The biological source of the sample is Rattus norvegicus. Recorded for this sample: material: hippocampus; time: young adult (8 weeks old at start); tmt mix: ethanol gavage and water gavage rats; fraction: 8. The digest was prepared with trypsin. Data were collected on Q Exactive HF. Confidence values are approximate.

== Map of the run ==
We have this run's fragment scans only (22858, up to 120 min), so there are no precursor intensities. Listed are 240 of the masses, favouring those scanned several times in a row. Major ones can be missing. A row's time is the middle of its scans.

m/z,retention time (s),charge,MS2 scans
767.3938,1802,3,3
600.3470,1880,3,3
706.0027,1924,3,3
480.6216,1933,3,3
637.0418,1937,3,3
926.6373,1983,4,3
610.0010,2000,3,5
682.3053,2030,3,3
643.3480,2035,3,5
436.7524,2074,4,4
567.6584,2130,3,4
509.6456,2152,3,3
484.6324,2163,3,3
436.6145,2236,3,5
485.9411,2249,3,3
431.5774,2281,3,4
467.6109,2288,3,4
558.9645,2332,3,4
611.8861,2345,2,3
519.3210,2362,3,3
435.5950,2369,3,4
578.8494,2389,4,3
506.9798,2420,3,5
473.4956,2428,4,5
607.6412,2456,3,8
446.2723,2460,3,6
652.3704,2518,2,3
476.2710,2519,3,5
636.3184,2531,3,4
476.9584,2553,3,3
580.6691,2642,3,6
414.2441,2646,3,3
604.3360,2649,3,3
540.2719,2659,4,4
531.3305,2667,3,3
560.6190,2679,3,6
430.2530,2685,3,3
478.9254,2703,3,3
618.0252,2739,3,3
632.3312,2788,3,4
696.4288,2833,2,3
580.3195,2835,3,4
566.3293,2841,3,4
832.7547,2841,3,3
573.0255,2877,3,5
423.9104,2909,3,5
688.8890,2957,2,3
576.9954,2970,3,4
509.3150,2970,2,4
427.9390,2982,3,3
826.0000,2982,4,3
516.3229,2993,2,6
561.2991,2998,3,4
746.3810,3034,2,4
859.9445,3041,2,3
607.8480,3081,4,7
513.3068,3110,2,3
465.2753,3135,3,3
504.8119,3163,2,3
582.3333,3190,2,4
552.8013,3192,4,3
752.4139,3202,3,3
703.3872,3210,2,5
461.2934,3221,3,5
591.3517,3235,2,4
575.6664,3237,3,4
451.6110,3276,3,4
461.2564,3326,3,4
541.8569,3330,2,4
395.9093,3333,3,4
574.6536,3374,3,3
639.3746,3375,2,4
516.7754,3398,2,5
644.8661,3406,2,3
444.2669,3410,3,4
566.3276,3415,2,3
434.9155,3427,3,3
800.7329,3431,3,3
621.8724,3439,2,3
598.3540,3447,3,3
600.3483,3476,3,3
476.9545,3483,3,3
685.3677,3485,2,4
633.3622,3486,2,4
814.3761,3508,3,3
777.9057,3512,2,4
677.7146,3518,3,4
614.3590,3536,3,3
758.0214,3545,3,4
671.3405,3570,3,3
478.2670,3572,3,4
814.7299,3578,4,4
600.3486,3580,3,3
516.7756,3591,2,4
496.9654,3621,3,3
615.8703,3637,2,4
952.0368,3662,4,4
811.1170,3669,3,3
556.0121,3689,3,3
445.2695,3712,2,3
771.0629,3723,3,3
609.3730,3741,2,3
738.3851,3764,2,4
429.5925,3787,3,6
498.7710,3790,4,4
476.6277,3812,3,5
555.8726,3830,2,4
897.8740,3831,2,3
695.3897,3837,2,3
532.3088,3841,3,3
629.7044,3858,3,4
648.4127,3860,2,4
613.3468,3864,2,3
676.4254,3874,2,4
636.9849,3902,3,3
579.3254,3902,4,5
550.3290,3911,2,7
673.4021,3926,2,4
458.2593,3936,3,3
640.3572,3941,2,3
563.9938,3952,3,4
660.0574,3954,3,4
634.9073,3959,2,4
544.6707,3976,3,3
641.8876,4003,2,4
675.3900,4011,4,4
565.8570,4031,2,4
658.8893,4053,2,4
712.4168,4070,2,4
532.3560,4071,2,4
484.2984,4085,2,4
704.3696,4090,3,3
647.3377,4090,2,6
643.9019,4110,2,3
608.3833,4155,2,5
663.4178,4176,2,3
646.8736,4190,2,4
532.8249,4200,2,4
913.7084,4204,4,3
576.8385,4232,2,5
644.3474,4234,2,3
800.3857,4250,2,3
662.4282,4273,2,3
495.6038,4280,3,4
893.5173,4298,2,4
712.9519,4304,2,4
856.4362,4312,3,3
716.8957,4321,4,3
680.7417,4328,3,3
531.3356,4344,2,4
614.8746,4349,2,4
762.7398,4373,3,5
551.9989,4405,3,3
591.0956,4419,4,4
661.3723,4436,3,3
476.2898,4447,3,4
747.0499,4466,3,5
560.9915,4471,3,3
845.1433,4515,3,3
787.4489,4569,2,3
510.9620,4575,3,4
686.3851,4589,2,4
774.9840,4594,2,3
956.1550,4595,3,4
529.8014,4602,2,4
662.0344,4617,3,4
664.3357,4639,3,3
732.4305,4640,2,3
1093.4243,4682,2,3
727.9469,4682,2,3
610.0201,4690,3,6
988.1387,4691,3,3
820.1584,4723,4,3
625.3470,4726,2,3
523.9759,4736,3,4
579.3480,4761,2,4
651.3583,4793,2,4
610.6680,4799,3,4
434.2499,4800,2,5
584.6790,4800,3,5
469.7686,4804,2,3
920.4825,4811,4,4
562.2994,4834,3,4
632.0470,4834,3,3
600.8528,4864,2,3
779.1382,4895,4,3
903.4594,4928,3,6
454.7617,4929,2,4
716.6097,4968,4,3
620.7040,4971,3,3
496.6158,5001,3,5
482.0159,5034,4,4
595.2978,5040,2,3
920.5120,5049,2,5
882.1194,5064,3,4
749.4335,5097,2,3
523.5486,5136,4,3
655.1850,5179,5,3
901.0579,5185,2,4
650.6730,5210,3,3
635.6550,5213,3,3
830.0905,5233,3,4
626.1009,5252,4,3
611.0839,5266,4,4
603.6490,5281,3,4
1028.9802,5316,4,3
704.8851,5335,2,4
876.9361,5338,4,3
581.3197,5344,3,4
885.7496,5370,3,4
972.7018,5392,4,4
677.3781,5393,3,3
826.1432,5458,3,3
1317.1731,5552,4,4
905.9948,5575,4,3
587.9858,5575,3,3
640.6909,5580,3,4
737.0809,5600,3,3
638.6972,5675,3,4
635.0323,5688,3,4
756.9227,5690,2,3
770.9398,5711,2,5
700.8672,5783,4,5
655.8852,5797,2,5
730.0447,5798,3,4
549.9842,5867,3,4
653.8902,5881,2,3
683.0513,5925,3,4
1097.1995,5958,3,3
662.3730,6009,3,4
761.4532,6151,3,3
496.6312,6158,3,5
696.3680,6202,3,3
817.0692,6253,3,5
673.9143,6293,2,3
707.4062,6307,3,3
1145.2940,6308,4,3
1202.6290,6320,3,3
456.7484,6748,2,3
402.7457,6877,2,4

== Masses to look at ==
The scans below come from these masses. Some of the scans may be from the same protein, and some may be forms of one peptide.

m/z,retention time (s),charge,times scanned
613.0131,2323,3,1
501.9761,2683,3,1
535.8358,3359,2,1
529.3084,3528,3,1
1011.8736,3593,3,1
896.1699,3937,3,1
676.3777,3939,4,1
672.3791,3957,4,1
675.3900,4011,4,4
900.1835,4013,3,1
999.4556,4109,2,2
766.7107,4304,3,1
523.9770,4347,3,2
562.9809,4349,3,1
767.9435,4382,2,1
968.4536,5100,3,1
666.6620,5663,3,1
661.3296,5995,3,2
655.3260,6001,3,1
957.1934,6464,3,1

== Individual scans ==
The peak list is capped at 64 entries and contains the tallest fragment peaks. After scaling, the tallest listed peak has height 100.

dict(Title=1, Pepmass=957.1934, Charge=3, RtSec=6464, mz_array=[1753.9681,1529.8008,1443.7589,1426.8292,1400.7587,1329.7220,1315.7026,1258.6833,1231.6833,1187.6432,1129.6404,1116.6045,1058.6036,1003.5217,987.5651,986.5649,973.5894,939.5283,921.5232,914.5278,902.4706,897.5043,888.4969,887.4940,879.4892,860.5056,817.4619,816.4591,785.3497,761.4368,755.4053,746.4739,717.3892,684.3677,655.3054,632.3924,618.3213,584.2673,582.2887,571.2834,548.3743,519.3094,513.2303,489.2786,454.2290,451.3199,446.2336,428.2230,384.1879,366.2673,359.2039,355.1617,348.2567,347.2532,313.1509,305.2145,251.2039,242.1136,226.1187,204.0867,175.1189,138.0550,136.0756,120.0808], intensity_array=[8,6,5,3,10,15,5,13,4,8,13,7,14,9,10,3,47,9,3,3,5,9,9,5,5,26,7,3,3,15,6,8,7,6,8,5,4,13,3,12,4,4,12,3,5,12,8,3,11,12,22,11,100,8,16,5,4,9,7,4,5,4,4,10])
Candidate: [TMTpro]-VDIEVLPQEVQQALTFALPDPSR
Confidence in the match: 0.99
Source protein: MAP kinase-activating death domain protein (Madd, O08873)
Ion assignments: immonium F = 120.0808, y1 = 175.1189, intact tag = 305.2145, internal-PQE = 355.1617, y3 = 359.2039, internal-PQEV = 454.2290, b2 = 519.3094, y5 = 571.2834, internal-PQEVQ = 582.2887, b3 = 632.3924, y6 = 684.3677, y7 = 755.4053, b4 = 761.4368, b5 = 860.5056, y8 = 902.4706, b6 = 973.5894, y9 = 1003.5217, y10 = 1116.6045, y11 = 1187.6432, y12 = 1315.7026, y13 = 1443.7589, b13 = 1753.9681

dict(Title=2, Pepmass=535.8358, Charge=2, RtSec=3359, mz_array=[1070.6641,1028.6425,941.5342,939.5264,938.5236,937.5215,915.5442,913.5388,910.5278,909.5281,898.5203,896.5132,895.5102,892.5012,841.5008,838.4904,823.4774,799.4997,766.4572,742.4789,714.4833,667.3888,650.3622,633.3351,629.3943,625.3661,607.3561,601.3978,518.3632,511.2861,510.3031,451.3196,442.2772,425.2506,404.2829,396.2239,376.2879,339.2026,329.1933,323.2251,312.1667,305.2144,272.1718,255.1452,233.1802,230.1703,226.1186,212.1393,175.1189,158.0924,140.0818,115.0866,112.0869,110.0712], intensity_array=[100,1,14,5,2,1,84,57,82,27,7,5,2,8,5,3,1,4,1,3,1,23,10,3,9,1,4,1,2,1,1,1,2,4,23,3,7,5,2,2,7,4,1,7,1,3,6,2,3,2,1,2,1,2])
Candidate: [TMTpro]-VPQLGPR
Confidence in the match: 0.99
Source protein: MAP kinase-activating death domain protein (Madd, O08873)
Ion assignments: immonium R-NH3 = 112.0869, y1-NH3 = 158.0924, y1 = 175.1189, y2-NH3 = 255.1452, y2 = 272.1718, intact tag = 305.2144, y3-NH3 = 312.1667, y3 = 329.1933, a1 = 376.2879, b1 = 404.2829, y4-NH3 = 425.2506, y4 = 442.2772, a3 = 601.3978, b3 = 629.3943, y6-NH3 = 650.3622, y6 = 667.3888, a4 = 714.4833, b4 = 742.4789, b5 = 799.4997, precursor = 1070.6641

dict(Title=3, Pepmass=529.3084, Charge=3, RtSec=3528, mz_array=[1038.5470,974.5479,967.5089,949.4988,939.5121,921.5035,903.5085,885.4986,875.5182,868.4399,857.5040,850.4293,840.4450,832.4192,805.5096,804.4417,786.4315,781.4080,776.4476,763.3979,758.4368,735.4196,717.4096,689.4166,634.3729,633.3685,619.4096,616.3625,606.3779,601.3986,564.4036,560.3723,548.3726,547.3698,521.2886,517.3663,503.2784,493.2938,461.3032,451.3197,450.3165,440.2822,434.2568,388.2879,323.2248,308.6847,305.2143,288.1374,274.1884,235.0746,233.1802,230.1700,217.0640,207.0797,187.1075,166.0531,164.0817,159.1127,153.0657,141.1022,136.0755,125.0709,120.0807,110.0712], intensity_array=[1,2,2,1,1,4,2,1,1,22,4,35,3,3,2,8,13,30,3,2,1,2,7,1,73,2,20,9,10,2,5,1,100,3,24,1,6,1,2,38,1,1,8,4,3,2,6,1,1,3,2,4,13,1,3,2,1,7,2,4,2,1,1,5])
Candidate: [TMTpro]-ESLM[Oxidation]SVAPK[TMTpro]
Confidence in the match: 0.99
Source protein: 4-aminobutyrate aminotransferase, mitochondrial (Abat, P50554)
Ion assignments: internal-SV-CO = 159.1127, internal-SV = 187.1075, internal-M[Oxidation]S-CO = 207.0797, internal-M[Oxidation]S-H2O = 217.0640, internal-M[Oxidation]S = 235.0746, intact tag = 305.2143, b1 = 434.2568, y1 = 451.3197, a2 = 493.2938, b2-H2O = 503.2784, b2 = 521.2886, y2 = 548.3726, y3-H2O = 601.3986, a3 = 606.3779, b3-H2O = 616.3625, y3 = 619.4096, b3 = 634.3729, b4-CH4SO = 717.4096, b4-H2O = 763.3979, b4 = 781.4080, b5-CH4SO = 804.4417, y5 = 805.5096, a5 = 840.4450, b5-H2O = 850.4293, b5 = 868.4399, b6-CH4SO = 903.5085, a6 = 939.5121, b6-H2O = 949.4988, b6 = 967.5089, b7-CH4SO = 974.5479, b7 = 1038.5470

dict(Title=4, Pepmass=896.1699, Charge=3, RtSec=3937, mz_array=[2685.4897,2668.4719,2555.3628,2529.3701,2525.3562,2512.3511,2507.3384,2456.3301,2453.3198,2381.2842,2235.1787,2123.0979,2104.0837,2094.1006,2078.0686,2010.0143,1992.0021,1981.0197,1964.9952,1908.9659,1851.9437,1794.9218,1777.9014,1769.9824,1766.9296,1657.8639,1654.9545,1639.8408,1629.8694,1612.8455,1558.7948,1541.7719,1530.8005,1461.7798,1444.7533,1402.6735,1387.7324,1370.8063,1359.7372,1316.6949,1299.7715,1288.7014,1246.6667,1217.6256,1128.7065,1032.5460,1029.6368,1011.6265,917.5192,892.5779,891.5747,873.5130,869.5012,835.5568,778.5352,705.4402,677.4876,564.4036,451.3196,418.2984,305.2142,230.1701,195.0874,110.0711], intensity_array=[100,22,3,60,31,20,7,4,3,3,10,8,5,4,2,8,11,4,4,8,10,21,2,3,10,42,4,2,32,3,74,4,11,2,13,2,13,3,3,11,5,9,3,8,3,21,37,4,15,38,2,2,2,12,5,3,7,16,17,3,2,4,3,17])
Candidate: [TMTpro]-IMRPDDANVAGNVHGGTILK[TMTpro]
Confidence in the match: 0.99
Source protein: Cytosolic acyl coenzyme A thioester hydrolase (Acot7, Q64559)
Ion assignments: immonium H = 110.0711, internal-HG = 195.0874, intact tag = 305.2142, b1 = 418.2984, y1 = 451.3196, y2 = 564.4036, y3 = 677.4876, b3 = 705.4402, y4 = 778.5352, y5 = 835.5568, y6 = 892.5779, b5 = 917.5192, y7-H2O = 1011.6265, y7 = 1029.6368, b6 = 1032.5460, y8 = 1128.7065, b8 = 1217.6256, a9 = 1288.7014, y10 = 1299.7715, b9 = 1316.6949, a10 = 1359.7372, y11 = 1370.8063, b10 = 1387.7324, b11 = 1444.7533, a12 = 1530.8005, b12-NH3 = 1541.7719, b12 = 1558.7948, a13 = 1629.8694, b13-H2O = 1639.8408, y14 = 1654.9545, b13 = 1657.8639, a14 = 1766.9296, y15 = 1769.9824, b14-NH3 = 1777.9014, b14 = 1794.9218, b15 = 1851.9437, b16 = 1908.9659, b17-H2O = 1992.0021, b17 = 2010.0143, b18 = 2123.0979

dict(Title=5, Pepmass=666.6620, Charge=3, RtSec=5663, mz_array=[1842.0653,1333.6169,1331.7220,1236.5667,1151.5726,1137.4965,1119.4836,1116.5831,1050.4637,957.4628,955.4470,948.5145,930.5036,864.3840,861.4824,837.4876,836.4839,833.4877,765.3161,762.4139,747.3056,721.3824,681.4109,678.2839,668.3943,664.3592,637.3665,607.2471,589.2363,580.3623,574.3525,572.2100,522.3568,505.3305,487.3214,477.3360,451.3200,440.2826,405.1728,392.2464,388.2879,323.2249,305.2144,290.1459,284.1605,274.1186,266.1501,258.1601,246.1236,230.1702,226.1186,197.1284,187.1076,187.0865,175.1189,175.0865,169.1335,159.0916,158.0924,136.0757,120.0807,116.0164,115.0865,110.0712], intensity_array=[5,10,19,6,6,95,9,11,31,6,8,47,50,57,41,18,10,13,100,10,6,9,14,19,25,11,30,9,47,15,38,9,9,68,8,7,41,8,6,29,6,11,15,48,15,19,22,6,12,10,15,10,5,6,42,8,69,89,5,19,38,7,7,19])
Candidate: [TMTpro]-SLC[Carbamidomethyl]PVSWVSAW[Oxidation]DDR
Confidence in the match: 0.90
Source protein: Cytochrome c oxidase subunit 6B1 (Cox6b1, A6JA04)
Ion assignments: y1-NH3 = 158.0924, immonium W = 159.0916, internal-PV-CO = 169.1335, y1 = 175.1189, internal-VS = 187.1076, internal-PV = 197.1284, internal-SW-CO = 246.1236, internal-PVS-H2O = 266.1501, internal-SW = 274.1186, internal-PVS = 284.1605, y2 = 290.1459, intact tag = 305.2144, b1 = 392.2464, y3 = 405.1728, a2 = 477.3360, b2-H2O = 487.3214, b2 = 505.3305, y4-H2O = 589.2363, y4 = 607.2471, a3 = 637.3665, y5 = 678.2839, y6-H2O = 747.3056, b4 = 762.4139, y6 = 765.3161, a5 = 833.4877, b5 = 861.4824, y7 = 864.3840, b6-H2O = 930.5036, b6 = 948.5145, y8 = 1050.4637, b7-H2O = 1116.5831, y9-H2O = 1119.4836, y9 = 1137.4965, y10 = 1236.5667, y11 = 1333.6169

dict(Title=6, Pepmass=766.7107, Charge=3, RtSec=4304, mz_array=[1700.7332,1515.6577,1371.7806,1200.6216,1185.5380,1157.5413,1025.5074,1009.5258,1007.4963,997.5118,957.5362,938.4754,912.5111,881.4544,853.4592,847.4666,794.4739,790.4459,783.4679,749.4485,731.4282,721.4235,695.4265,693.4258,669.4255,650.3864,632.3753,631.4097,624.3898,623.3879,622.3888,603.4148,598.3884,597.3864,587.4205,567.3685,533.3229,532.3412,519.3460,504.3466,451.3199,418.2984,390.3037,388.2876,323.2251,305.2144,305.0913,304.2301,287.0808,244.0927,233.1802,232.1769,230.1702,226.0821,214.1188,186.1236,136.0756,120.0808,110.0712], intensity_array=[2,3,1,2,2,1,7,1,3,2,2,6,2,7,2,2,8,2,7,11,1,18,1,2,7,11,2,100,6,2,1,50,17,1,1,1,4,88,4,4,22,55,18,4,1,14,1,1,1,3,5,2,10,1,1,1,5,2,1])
Candidate: [TMTpro]-ITMAC[Carbamidomethyl]GSC[Carbamidomethyl]SNENAFK[TMTpro]
Confidence in the match: 0.99
Source protein: 4-aminobutyrate aminotransferase, mitochondrial (Abat, P50554)
Ion assignments: immonium F = 120.0808, internal-C[Carbamidomethyl]GS-H2O = 287.0808, internal-C[Carbamidomethyl]GS = 305.0913, intact tag = 305.2144, a1 = 390.3037, b1 = 418.2984, y1 = 451.3199, b2 = 519.3460, y2 = 598.3884, a3 = 622.3888, b3-H2O = 632.3753, b3 = 650.3864, y3 = 669.4255, a4 = 693.4258, b4 = 721.4235, y4 = 783.4679, a5 = 853.4592, b5 = 881.4544, y5 = 912.5111, b6 = 938.4754, a7 = 997.5118, b7-H2O = 1007.4963, y6-NH3 = 1009.5258, b7 = 1025.5074, a8 = 1157.5413, b8 = 1185.5380, b11 = 1515.6577, b13 = 1700.7332

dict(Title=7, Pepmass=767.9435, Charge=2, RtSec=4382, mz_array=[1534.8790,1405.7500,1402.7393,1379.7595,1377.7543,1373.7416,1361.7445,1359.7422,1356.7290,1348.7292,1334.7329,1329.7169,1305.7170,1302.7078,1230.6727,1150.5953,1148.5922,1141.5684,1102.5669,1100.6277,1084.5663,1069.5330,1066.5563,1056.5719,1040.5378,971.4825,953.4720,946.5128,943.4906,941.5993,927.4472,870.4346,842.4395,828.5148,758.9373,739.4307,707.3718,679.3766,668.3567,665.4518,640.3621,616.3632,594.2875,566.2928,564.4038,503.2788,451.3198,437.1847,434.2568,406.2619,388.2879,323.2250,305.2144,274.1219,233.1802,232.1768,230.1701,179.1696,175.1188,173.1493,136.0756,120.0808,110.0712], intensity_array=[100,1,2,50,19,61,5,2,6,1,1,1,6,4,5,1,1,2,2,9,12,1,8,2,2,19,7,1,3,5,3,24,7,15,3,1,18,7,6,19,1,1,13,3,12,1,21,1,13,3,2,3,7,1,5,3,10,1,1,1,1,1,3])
Candidate: [TMTpro]-EC[Carbamidomethyl]LYTLK[TMTpro]
Confidence in the match: 0.99
Source protein: MAP kinase-activating death domain protein (Madd, O08873)
Ion assignments: immonium Y = 136.0756, intact tag = 305.2144, a1 = 406.2619, b1 = 434.2568, internal-C[Carbamidomethyl]LY = 437.1847, y1 = 451.3198, y2 = 564.4038, a2 = 566.2928, b2 = 594.2875, y3 = 665.4518, a3 = 679.3766, b3 = 707.3718, precursor-H2O++ = 758.9373, y4 = 828.5148, a4 = 842.4395, b4 = 870.4346, y5 = 941.5993, a5 = 943.4906, b5-H2O = 953.4720, b5 = 971.4825, a6 = 1056.5719, b6-H2O = 1066.5563, b6 = 1084.5663, precursor = 1534.8790

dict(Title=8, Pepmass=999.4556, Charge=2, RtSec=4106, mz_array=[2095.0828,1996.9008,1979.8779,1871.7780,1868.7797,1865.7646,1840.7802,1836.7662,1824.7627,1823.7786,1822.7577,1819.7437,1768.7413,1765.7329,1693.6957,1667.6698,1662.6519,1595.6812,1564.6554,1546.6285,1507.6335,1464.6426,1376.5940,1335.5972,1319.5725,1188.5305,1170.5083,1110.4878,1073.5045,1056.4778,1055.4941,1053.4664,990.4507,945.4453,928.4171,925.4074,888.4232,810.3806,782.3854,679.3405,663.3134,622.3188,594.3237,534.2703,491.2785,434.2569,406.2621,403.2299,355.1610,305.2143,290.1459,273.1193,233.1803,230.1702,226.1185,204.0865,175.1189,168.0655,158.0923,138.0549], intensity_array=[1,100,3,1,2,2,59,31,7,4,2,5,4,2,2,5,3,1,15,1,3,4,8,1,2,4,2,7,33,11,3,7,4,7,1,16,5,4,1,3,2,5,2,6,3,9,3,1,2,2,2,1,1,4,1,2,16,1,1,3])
Candidate: [TMTpro]-EGMGMDQGPQEMIDR
Confidence in the match: 0.99
Source protein: MAP kinase-activating death domain protein (Madd, O08873)
Ion assignments: y1-NH3 = 158.0923, y1 = 175.1189, internal-PQ = 226.1185, y2-NH3 = 273.1193, y2 = 290.1459, intact tag = 305.2143, internal-PQE = 355.1610, y3 = 403.2299, a1 = 406.2621, b1 = 434.2569, b2 = 491.2785, y4 = 534.2703, a3 = 594.3237, b3 = 622.3188, y5 = 663.3134, b4 = 679.3405, a5 = 782.3854, b5 = 810.3806, y7 = 888.4232, b6 = 925.4074, y8-NH3 = 928.4171, y8 = 945.4453, precursor-H2O++ = 990.4507, b7 = 1053.4664, y9-H2O = 1055.4941, y9-NH3 = 1056.4778, y9 = 1073.5045, b8 = 1110.4878, y10 = 1188.5305, y11 = 1319.5725, b10 = 1335.5972, y12 = 1376.5940, b11 = 1464.6426, y13 = 1507.6335, y14 = 1564.6554, b12 = 1595.6812, b14 = 1823.7786

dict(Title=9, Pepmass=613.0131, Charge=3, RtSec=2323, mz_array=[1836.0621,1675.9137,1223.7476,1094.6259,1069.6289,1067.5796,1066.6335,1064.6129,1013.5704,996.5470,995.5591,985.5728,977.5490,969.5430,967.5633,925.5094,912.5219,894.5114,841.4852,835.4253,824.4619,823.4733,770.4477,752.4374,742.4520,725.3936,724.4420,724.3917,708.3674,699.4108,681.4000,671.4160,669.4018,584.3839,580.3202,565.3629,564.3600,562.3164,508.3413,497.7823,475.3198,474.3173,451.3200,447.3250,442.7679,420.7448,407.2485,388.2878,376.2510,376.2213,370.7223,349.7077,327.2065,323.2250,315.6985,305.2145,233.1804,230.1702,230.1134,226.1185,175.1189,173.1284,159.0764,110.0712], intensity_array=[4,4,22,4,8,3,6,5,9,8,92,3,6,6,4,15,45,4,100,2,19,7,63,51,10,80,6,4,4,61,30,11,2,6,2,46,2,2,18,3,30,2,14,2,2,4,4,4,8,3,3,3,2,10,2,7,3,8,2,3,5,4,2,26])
Candidate: [TMTpro]-AVHSAAATVC[Carbamidomethyl]GGK[TMTpro]
Confidence in the match: 0.99
Source protein: Kelch-like family member 29 (Klhl29, A0ABK0LUV3)
Ion assignments: immonium H = 110.0712, internal-SA = 159.0764, internal-SAA = 230.1134, intact tag = 305.2145, b1 = 376.2510, a2 = 447.3250, y1 = 451.3200, b2 = 475.3198, y2 = 508.3413, y3 = 565.3629, a3 = 584.3839, a4 = 671.4160, b4-H2O = 681.4000, b4 = 699.4108, y4-NH3 = 708.3674, y4 = 725.3936, a5 = 742.4520, b5-H2O = 752.4374, b5 = 770.4477, b6-H2O = 823.4733, y5 = 824.4619, b6 = 841.4852, b7-H2O = 894.5114, b7 = 912.5219, y6 = 925.5094, a8 = 985.5728, b8-H2O = 995.5591, y7 = 996.5470, b8 = 1013.5704, y8 = 1067.5796, b9-H2O = 1094.6259

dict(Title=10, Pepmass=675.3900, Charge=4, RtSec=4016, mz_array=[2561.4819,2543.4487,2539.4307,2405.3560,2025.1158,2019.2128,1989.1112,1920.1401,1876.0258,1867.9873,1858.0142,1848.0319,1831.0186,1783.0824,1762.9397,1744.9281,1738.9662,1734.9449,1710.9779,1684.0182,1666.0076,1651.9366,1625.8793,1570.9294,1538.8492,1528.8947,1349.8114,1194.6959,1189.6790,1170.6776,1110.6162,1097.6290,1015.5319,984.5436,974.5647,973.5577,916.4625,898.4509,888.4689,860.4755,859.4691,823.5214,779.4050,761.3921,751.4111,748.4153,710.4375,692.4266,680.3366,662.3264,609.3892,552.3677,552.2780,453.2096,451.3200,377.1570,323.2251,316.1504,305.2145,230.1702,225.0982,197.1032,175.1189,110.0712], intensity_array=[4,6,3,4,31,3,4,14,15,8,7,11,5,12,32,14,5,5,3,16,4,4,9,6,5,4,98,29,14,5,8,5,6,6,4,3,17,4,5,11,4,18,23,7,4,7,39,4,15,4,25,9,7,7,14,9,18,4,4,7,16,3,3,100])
Candidate: [TMTpro]-HSVEVQVHVLSENILTGTK[TMTpro]
Confidence in the match: 0.90
Source protein: Cytosolic acyl coenzyme A thioester hydrolase (Acot7, Q64559)
Ion assignments: immonium H = 110.0712, intact tag = 305.2145, internal-SVE = 316.1504, y1 = 451.3200, y2 = 552.3677, y3 = 609.3892, y4-H2O = 692.4266, y4 = 710.4375, y5 = 823.5214, b6 = 984.5436, a13 = 1734.9449, b13-H2O = 1744.9281, b13 = 1762.9397, a14 = 1848.0319, b14-H2O = 1858.0142, b14 = 1876.0258, b15 = 1989.1112

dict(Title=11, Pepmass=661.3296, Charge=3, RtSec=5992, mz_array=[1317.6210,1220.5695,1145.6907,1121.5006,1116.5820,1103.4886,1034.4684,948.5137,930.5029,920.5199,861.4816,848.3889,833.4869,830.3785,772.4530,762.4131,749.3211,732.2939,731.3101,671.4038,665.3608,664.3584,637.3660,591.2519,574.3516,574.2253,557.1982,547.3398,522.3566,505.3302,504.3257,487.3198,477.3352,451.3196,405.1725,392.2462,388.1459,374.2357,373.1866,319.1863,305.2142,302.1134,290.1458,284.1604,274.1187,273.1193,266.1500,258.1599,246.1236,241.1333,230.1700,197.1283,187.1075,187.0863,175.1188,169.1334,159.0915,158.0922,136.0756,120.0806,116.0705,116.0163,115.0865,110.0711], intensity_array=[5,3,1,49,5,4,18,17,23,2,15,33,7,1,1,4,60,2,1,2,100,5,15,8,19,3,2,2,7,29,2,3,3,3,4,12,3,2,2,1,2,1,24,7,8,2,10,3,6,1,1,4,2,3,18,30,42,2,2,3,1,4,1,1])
Relative to scan 5, the neutral mass is about 16.00 Da lighter. Recurring here: scan 5's b1, b2, b4, b5, b6, y1, y2 and y3. Shifted by that mass: scan 5's y4 to 591.2519, y6 to 749.3211, y7 to 848.3889, y8 to 1034.4684, y9 to 1121.5006.
Candidate: [TMTpro]-SLC[Carbamidomethyl]PVSWVSAWDDR
Confidence in the match: 0.99
Source protein: Cytochrome c oxidase subunit 6B1 (Cox6b1, A6JA04)
Ion assignments: y1-NH3 = 158.0922, immonium W = 159.0915, internal-PV-CO = 169.1334, y1 = 175.1188, internal-VS = 187.1075, internal-PV = 197.1283, internal-SW-CO = 246.1236, internal-PVS-H2O = 266.1500, y2-NH3 = 273.1193, internal-SW = 274.1187, internal-PVS = 284.1604, y2 = 290.1458, internal-WD = 302.1134, intact tag = 305.2142, internal-VSW = 373.1866, y3-NH3 = 388.1459, b1 = 392.2462, y3 = 405.1725, a2 = 477.3352, b2-H2O = 487.3198, b2 = 505.3302, y4-NH3 = 574.2253, y4 = 591.2519, a3 = 637.3660, b3 = 665.3608, y6-H2O = 731.3101, y6-NH3 = 732.2939, y6 = 749.3211, b4 = 762.4131, y7-H2O = 830.3785, a5 = 833.4869, y7 = 848.3889, b5 = 861.4816, a6 = 920.5199, b6-H2O = 930.5029, b6 = 948.5137, y8 = 1034.4684, y9-H2O = 1103.4886, b7-H2O = 1116.5820, y9 = 1121.5006, y10 = 1220.5695, y11 = 1317.6210

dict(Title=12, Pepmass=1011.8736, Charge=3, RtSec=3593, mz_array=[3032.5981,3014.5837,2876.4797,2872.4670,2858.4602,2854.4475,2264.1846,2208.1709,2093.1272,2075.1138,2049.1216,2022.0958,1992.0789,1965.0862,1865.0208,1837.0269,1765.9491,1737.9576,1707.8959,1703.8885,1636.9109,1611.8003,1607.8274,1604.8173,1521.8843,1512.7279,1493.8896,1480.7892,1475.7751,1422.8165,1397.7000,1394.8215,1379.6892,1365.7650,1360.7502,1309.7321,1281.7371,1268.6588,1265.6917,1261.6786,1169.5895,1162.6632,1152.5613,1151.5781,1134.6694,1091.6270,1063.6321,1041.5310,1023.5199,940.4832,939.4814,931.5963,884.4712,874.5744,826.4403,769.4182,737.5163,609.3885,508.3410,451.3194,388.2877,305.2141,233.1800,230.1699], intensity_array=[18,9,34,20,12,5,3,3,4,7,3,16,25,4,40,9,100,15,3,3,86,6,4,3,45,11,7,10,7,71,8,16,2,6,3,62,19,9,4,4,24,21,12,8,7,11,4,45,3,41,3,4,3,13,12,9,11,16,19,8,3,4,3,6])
Candidate: [TMTpro]-K[TMTpro]HGC[Carbamidomethyl]AFLVDEVQTGGGC[Carbamidomethyl]TGK[TMTpro]
Confidence in the match: 0.99
Source protein: 4-aminobutyrate aminotransferase, mitochondrial (Abat, P50554)
Ion assignments: intact tag = 305.2141, y1 = 451.3194, y2 = 508.3410, y3 = 609.3885, b1 = 737.5163, y4 = 769.4182, y5 = 826.4403, b2 = 874.5744, b3 = 931.5963, y7 = 940.4832, y8-H2O = 1023.5199, y8 = 1041.5310, a4 = 1063.6321, b4 = 1091.6270, a5 = 1134.6694, y9-H2O = 1151.5781, y9-NH3 = 1152.5613, b5 = 1162.6632, y9 = 1169.5895, y10 = 1268.6588, a6 = 1281.7371, b6 = 1309.7321, y11-H2O = 1379.6892, a7 = 1394.8215, y11 = 1397.7000, b7 = 1422.8165, a8 = 1493.8896, y12 = 1512.7279, b8 = 1521.8843, y13 = 1611.8003, b9 = 1636.9109, a10 = 1737.9576, b10 = 1765.9491, a11 = 1837.0269, b11 = 1865.0208, b15 = 2208.1709

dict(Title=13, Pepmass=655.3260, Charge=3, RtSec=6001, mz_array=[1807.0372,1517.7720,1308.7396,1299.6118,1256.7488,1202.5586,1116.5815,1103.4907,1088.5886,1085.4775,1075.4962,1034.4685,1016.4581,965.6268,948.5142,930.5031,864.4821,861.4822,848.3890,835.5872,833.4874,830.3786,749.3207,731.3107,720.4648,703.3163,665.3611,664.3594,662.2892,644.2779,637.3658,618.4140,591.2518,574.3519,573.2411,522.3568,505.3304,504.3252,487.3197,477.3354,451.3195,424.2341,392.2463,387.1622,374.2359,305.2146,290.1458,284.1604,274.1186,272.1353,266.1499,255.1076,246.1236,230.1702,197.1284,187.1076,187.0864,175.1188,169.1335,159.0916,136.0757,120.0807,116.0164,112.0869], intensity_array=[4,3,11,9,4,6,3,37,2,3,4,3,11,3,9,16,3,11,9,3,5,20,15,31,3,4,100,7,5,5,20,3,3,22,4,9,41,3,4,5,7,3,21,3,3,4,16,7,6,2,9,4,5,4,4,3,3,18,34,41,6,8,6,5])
Candidate: unknown

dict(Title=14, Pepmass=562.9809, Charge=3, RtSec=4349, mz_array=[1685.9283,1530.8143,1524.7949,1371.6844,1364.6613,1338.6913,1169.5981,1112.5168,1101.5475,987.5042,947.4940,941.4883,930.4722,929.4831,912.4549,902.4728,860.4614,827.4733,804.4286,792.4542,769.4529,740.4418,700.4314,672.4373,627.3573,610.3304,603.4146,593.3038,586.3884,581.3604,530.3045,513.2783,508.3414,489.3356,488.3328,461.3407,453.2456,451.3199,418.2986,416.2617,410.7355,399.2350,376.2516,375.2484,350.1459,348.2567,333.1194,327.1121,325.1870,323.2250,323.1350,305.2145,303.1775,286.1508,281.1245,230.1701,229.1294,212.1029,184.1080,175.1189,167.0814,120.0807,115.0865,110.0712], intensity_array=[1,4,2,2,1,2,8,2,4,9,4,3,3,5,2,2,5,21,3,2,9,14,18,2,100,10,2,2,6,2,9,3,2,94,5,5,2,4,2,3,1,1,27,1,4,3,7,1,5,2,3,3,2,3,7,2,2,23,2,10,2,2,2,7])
Candidate: [TMTpro]-ALPNC[Carbamidomethyl]SLPNLQR
Confidence in the match: 0.99
Source protein: Tetratricopeptide repeat protein 39C (Ttc39c, Q0VGK2)
Ion assignments: y1 = 175.1189, internal-PN-CO = 184.1080, internal-PN = 212.1029, y2-NH3 = 286.1508, y2 = 303.1775, intact tag = 305.2145, internal-LPN = 325.1870, a1 = 348.2567, b1 = 376.2516, y3-NH3 = 399.2350, y3 = 416.2617, internal-PNLQ = 453.2456, a2 = 461.3407, b2 = 489.3356, y4-NH3 = 513.2783, y4 = 530.3045, b3 = 586.3884, y5-NH3 = 610.3304, y5 = 627.3573, a4 = 672.4373, b4 = 700.4314, y6 = 740.4418, y7 = 827.4733, b5 = 860.4614, b6-H2O = 929.4831, b6-NH3 = 930.4722, b6 = 947.4940, y8 = 987.5042, y9 = 1101.5475

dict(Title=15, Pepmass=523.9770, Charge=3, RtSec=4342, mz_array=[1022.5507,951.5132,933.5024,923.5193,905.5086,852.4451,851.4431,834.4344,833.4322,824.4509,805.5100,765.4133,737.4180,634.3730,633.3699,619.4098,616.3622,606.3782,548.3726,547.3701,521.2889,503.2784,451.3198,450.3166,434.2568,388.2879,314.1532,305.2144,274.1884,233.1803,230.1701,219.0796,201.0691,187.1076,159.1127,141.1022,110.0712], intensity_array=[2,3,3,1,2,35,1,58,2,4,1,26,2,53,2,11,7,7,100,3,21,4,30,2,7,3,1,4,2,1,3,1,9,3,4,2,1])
Compared with scan 3, this peptide measures about 15.99 Da lighter. Shared peaks include scan 3's b1, b2, b3, y1, y2, y3 and y5. Shifted by that mass: scan 3's b4 to 765.4133, b5 to 852.4451, b6 to 951.5132, b7 to 1022.5507.
Candidate: [TMTpro]-ESLMSVAPK[TMTpro]
Confidence in the match: 0.99
Source protein: 4-aminobutyrate aminotransferase, mitochondrial (Abat, P50554)
Ion assignments: internal-SV-CO = 159.1127, internal-SV = 187.1076, internal-MS-H2O = 201.0691, internal-MS = 219.0796, intact tag = 305.2144, b1 = 434.2568, y1 = 451.3198, b2-H2O = 503.2784, b2 = 521.2889, y2 = 548.3726, a3 = 606.3782, b3-H2O = 616.3622, y3 = 619.4098, b3 = 634.3730, a4 = 737.4180, b4 = 765.4133, y5 = 805.5100, a5 = 824.4509, b5-H2O = 834.4344, b5 = 852.4451, a6 = 923.5193, b6-H2O = 933.5024, b6 = 951.5132, b7 = 1022.5507

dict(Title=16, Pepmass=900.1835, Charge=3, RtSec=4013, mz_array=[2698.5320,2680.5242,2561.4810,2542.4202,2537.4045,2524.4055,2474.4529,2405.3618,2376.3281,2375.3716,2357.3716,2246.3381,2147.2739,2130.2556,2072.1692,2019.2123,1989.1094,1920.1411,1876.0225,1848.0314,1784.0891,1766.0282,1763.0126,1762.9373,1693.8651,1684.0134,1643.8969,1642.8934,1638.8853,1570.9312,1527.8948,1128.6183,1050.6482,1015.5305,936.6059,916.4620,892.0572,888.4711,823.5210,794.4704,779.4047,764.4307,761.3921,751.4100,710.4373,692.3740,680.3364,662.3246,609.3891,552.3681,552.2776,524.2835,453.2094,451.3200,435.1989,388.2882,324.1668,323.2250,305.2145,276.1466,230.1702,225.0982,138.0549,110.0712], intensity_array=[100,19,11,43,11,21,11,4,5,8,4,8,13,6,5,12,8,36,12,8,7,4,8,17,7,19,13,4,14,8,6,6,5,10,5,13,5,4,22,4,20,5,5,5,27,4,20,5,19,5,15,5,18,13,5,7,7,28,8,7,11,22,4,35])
The same neutral mass as scan 10, at another charge and at about the same time. Recurring here: scan 10's b13, b14, b15, y1, y2, y3, y4 and y5.
Candidate: [TMTpro]-HSVEVQVHVLSENILTGTK[TMTpro]
Confidence in the match: 0.90
Source protein: Cytosolic acyl coenzyme A thioester hydrolase (Acot7, Q64559)
Ion assignments: immonium H = 110.0712, intact tag = 305.2145, y1 = 451.3200, y2 = 552.3681, y3 = 609.3891, y4 = 710.4373, y5 = 823.5210, y6 = 936.6059, y7 = 1050.6482, b13 = 1762.9373, a14 = 1848.0314, b14 = 1876.0225, b15 = 1989.1094, precursor = 2698.5320

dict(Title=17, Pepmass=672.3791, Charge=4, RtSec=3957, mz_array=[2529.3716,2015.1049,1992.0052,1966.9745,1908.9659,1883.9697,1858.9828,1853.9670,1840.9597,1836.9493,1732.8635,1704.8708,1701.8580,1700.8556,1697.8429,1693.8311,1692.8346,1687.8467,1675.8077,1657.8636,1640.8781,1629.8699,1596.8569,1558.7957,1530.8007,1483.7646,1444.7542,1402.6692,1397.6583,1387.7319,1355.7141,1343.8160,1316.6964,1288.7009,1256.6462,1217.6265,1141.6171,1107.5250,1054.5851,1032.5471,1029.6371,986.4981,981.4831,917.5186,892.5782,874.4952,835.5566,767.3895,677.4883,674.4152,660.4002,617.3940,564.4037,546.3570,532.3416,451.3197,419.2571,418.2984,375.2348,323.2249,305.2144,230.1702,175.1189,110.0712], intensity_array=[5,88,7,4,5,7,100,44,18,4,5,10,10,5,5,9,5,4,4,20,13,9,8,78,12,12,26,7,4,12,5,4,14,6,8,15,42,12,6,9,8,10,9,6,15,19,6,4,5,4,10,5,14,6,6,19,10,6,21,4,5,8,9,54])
The same neutral mass as scan 4, in a different charge state and at about the same time. Recurring here: scan 4's b13, b16, y1, y2, y3, y5, y6 and y7.
Candidate: [TMTpro]-IMRPDDANVAGNVHGGTILK[TMTpro]
Confidence in the match: 0.99
Source protein: Cytosolic acyl coenzyme A thioester hydrolase (Acot7, Q64559)
Ion assignments: immonium H = 110.0712, intact tag = 305.2144, b1 = 418.2984, y1 = 451.3197, y2 = 564.4037, y3 = 677.4883, y5 = 835.5566, y6 = 892.5782, b5 = 917.5186, y7 = 1029.6371, b6 = 1032.5471, b8 = 1217.6265, a9 = 1288.7009, b9 = 1316.6964, b10 = 1387.7319, b11 = 1444.7542, a12 = 1530.8007, b12 = 1558.7957, a13 = 1629.8699, b13 = 1657.8636, b16 = 1908.9659, b17-H2O = 1992.0052

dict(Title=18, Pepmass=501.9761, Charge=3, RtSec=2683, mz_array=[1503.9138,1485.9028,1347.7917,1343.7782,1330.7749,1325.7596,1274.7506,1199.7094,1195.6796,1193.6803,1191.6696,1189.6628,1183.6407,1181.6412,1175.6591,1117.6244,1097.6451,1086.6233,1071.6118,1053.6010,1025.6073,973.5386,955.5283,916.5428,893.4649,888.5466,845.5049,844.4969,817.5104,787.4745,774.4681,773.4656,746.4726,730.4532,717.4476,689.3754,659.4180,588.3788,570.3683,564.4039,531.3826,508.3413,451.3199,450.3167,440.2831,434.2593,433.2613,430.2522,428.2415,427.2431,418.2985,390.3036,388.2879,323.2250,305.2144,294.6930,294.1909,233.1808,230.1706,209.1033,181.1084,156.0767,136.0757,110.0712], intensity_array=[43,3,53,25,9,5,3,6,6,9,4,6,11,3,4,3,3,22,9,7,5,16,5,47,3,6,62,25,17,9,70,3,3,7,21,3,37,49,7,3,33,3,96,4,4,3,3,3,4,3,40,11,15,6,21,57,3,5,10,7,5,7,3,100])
Candidate: [TMTpro]-IIEGGAAHK[TMTpro]
Confidence in the match: 0.99
Source protein: Disks large homolog 4 (Dlg4, P31016) (or a close relative)
Ion assignments: immonium H = 110.0712, internal-AH-CO = 181.1084, internal-AH = 209.1033, y2++ = 294.6930, intact tag = 305.2144, a1 = 390.3036, b1 = 418.2985, y1 = 451.3199, b2 = 531.3826, y2-H2O = 570.3683, y2 = 588.3788, y3 = 659.4180, b4 = 717.4476, y4 = 730.4532, a5 = 746.4726, b5 = 774.4681, y5 = 787.4745, a6 = 817.5104, y6 = 844.4969, b6 = 845.5049, a7 = 888.5466, b7 = 916.5428, y7-H2O = 955.5283, y7 = 973.5386, a8 = 1025.6073, b8 = 1053.6010, y8 = 1086.6233, precursor = 1503.9138

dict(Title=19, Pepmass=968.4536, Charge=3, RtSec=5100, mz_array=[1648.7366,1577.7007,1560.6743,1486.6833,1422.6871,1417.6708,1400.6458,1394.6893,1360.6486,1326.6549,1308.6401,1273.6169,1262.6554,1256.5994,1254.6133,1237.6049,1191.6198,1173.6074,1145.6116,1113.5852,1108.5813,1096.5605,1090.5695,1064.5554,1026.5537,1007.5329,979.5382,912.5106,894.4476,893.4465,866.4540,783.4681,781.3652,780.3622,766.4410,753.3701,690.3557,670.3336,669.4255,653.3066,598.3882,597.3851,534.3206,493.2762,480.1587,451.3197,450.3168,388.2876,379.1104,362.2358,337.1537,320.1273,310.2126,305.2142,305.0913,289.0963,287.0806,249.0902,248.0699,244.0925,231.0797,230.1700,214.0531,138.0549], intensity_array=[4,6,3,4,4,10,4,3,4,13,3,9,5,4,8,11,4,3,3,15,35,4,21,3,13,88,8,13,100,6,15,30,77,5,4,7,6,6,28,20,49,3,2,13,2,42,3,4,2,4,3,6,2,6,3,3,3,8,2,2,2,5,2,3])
Compared with scan 6, this peptide measures about 605.23 Da heavier. Recurring here: scan 6's y1, y2, y3, y4 and y5. Shifted by that mass: scan 6's b4 to 1326.6549 (b9 here), b5 to 1486.6833 (b10 here).
Candidate: [TMTpro]-GMC[Carbamidomethyl]QLITM[Oxidation]AC[Carbamidomethyl]GSC[Carbamidomethyl]SNENAFK[TMTpro]
Confidence in the match: 0.99
Source protein: 4-aminobutyrate aminotransferase, mitochondrial (Abat, P50554)
Ion assignments: internal-TM[Oxidation]-H2O = 231.0797, internal-NE = 244.0925, internal-SC[Carbamidomethyl] = 248.0699, internal-TM[Oxidation] = 249.0902, internal-C[Carbamidomethyl]GS-H2O = 287.0806, internal-C[Carbamidomethyl]Q = 289.0963, internal-C[Carbamidomethyl]GS = 305.0913, intact tag = 305.2142, internal-TM[Oxidation]A = 320.1273, b1 = 362.2358, internal-M[Oxidation]AC[Carbamidomethyl] = 379.1104, y1 = 451.3197, internal-TM[Oxidation]AC[Carbamidomethyl] = 480.1587, b2 = 493.2762, y2 = 598.3882, b3 = 653.3066, y3 = 669.4255, a4 = 753.3701, y4-NH3 = 766.4410, b4 = 781.3652, y4 = 783.4681, a5 = 866.4540, b5 = 894.4476, y5 = 912.5106, a6 = 979.5382, b6 = 1007.5329, y6 = 1026.5537, b7-H2O = 1090.5695, y7-NH3 = 1096.5605, b7 = 1108.5813, y7 = 1113.5852, b8-CH4SO = 1191.6198, b8-H2O = 1237.6049, y8-NH3 = 1256.5994, b9-CH4SO = 1262.6554, y8 = 1273.6169, b9-H2O = 1308.6401, b9 = 1326.6549, y9 = 1360.6486, y10-NH3 = 1400.6458, y10 = 1417.6708, b10-CH4SO = 1422.6871, b10 = 1486.6833, y11-NH3 = 1560.6743, y11 = 1577.7007, y12 = 1648.7366

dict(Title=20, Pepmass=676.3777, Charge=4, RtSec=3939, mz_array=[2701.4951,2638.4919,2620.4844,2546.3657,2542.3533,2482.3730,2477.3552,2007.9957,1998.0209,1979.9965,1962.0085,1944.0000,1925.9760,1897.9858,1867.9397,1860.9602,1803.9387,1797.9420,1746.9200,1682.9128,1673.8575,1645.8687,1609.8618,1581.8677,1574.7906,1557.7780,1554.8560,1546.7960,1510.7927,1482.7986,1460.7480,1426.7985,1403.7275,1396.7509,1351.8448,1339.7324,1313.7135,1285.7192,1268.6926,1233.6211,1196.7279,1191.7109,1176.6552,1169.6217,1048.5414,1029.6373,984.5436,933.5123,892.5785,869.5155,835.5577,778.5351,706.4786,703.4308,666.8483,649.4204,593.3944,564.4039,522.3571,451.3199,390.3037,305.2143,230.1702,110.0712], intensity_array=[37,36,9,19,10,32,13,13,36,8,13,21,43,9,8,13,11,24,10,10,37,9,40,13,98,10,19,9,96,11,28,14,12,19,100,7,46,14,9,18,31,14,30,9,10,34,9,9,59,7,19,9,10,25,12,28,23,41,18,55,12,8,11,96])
Compared with scan 4, the neutral mass is about 15.99 Da heavier. Recurring here: that scan's y1, y2, y4, y5, y6 and y7. Shifted by that mass: that scan's b5 to 933.5123, b6 to 1048.5414, b8 to 1233.6211, b10 to 1403.7275, b11 to 1460.7480.
Candidate: [TMTpro]-IM[Oxidation]RPDDANVAGNVHGGTILK[TMTpro]
Confidence in the match: 0.99
Source protein: Cytosolic acyl coenzyme A thioester hydrolase (Acot7, Q64559)
Ion assignments: immonium H = 110.0712, intact tag = 305.2143, a1 = 390.3037, y1 = 451.3199, y2 = 564.4039, b9++ = 666.8483, b3-H2O = 703.4308, y4 = 778.5351, y5 = 835.5577, b5-CH4SO = 869.5155, y6 = 892.5785, b5 = 933.5123, b6-CH4SO = 984.5436, y7 = 1029.6373, b6 = 1048.5414, b8-CH4SO = 1169.6217, b8 = 1233.6211, b9-CH4SO = 1268.6926, b10-CH4SO = 1339.7324, b11-CH4SO = 1396.7509, b10 = 1403.7275, b11 = 1460.7480, b12-CH4SO = 1510.7927, a12 = 1546.7960, b12-NH3 = 1557.7780, b12 = 1574.7906, b13-CH4SO = 1609.8618, a13 = 1645.8687, b13 = 1673.8575, b14-CH4SO = 1746.9200, b15-CH4SO = 1803.9387, b16-CH4SO = 1860.9602, b15 = 1867.9397, b17-CH4SO = 1962.0085, b17-H2O = 2007.9957

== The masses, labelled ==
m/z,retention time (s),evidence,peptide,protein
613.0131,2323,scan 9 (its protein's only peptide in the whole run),[TMTpro]-AVHSAAATVC[Carbamidomethyl]GGK[TMTpro],Klhl29 (rests on one peptide)
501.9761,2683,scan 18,[TMTpro]-IIEGGAAHK[TMTpro],Dlg4 (or a close relative)
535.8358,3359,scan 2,[TMTpro]-VPQLGPR,Madd
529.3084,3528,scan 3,[TMTpro]-ESLM[Oxidation]SVAPK[TMTpro],Abat
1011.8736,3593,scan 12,[TMTpro]-K[TMTpro]HGC[Carbamidomethyl]AFLVDEVQTGGGC[Carbamidomethyl]TGK[TMTpro],Abat
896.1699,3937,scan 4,[TMTpro]-IMRPDDANVAGNVHGGTILK[TMTpro],Acot7
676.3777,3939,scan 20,[TMTpro]-IM[Oxidation]RPDDANVAGNVHGGTILK[TMTpro],Acot7
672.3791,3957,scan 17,[TMTpro]-IMRPDDANVAGNVHGGTILK[TMTpro],Acot7
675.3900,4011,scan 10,[TMTpro]-HSVEVQVHVLSENILTGTK[TMTpro],Acot7
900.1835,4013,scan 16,[TMTpro]-HSVEVQVHVLSENILTGTK[TMTpro],Acot7
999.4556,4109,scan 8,[TMTpro]-EGMGMDQGPQEMIDR,Madd
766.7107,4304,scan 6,[TMTpro]-ITMAC[Carbamidomethyl]GSC[Carbamidomethyl]SNENAFK[TMTpro],Abat
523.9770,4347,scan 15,[TMTpro]-ESLMSVAPK[TMTpro],Abat
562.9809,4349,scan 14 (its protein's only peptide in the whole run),[TMTpro]-ALPNC[Carbamidomethyl]SLPNLQR,Ttc39c (rests on one peptide)
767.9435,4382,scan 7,[TMTpro]-EC[Carbamidomethyl]LYTLK[TMTpro],Madd
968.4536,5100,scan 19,[TMTpro]-GMC[Carbamidomethyl]QLITM[Oxidation]AC[Carbamidomethyl]GSC[Carbamidomethyl]SNENAFK[TMTpro],Abat
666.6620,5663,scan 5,[TMTpro]-SLC[Carbamidomethyl]PVSWVSAW[Oxidation]DDR,Cox6b1
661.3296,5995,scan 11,[TMTpro]-SLC[Carbamidomethyl]PVSWVSAWDDR,Cox6b1
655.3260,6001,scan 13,unassigned,-
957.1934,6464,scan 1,[TMTpro]-VDIEVLPQEVQQALTFALPDPSR,Madd

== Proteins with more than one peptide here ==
- Scans 1, 2, 7 and 8: 4 peptides of MAP kinase-activating death domain protein (Madd, O08873). These scans cover residues 190-196, 266-288, 1067-1073 and 1292-1306 of its 1602 residues.
- Scans 3, 6, 12, 15 and 19: 4 peptides of 4-aminobutyrate aminotransferase, mitochondrial (Abat, P50554). These scans cover residues 145-173 and 318-337 of its 500 residues.
- Scans 4, 10, 16, 17 and 20: 2 peptides of Cytosolic acyl coenzyme A thioester hydrolase (Acot7, Q64559). These scans cover residues 60-79 and 135-153 of its 381 residues.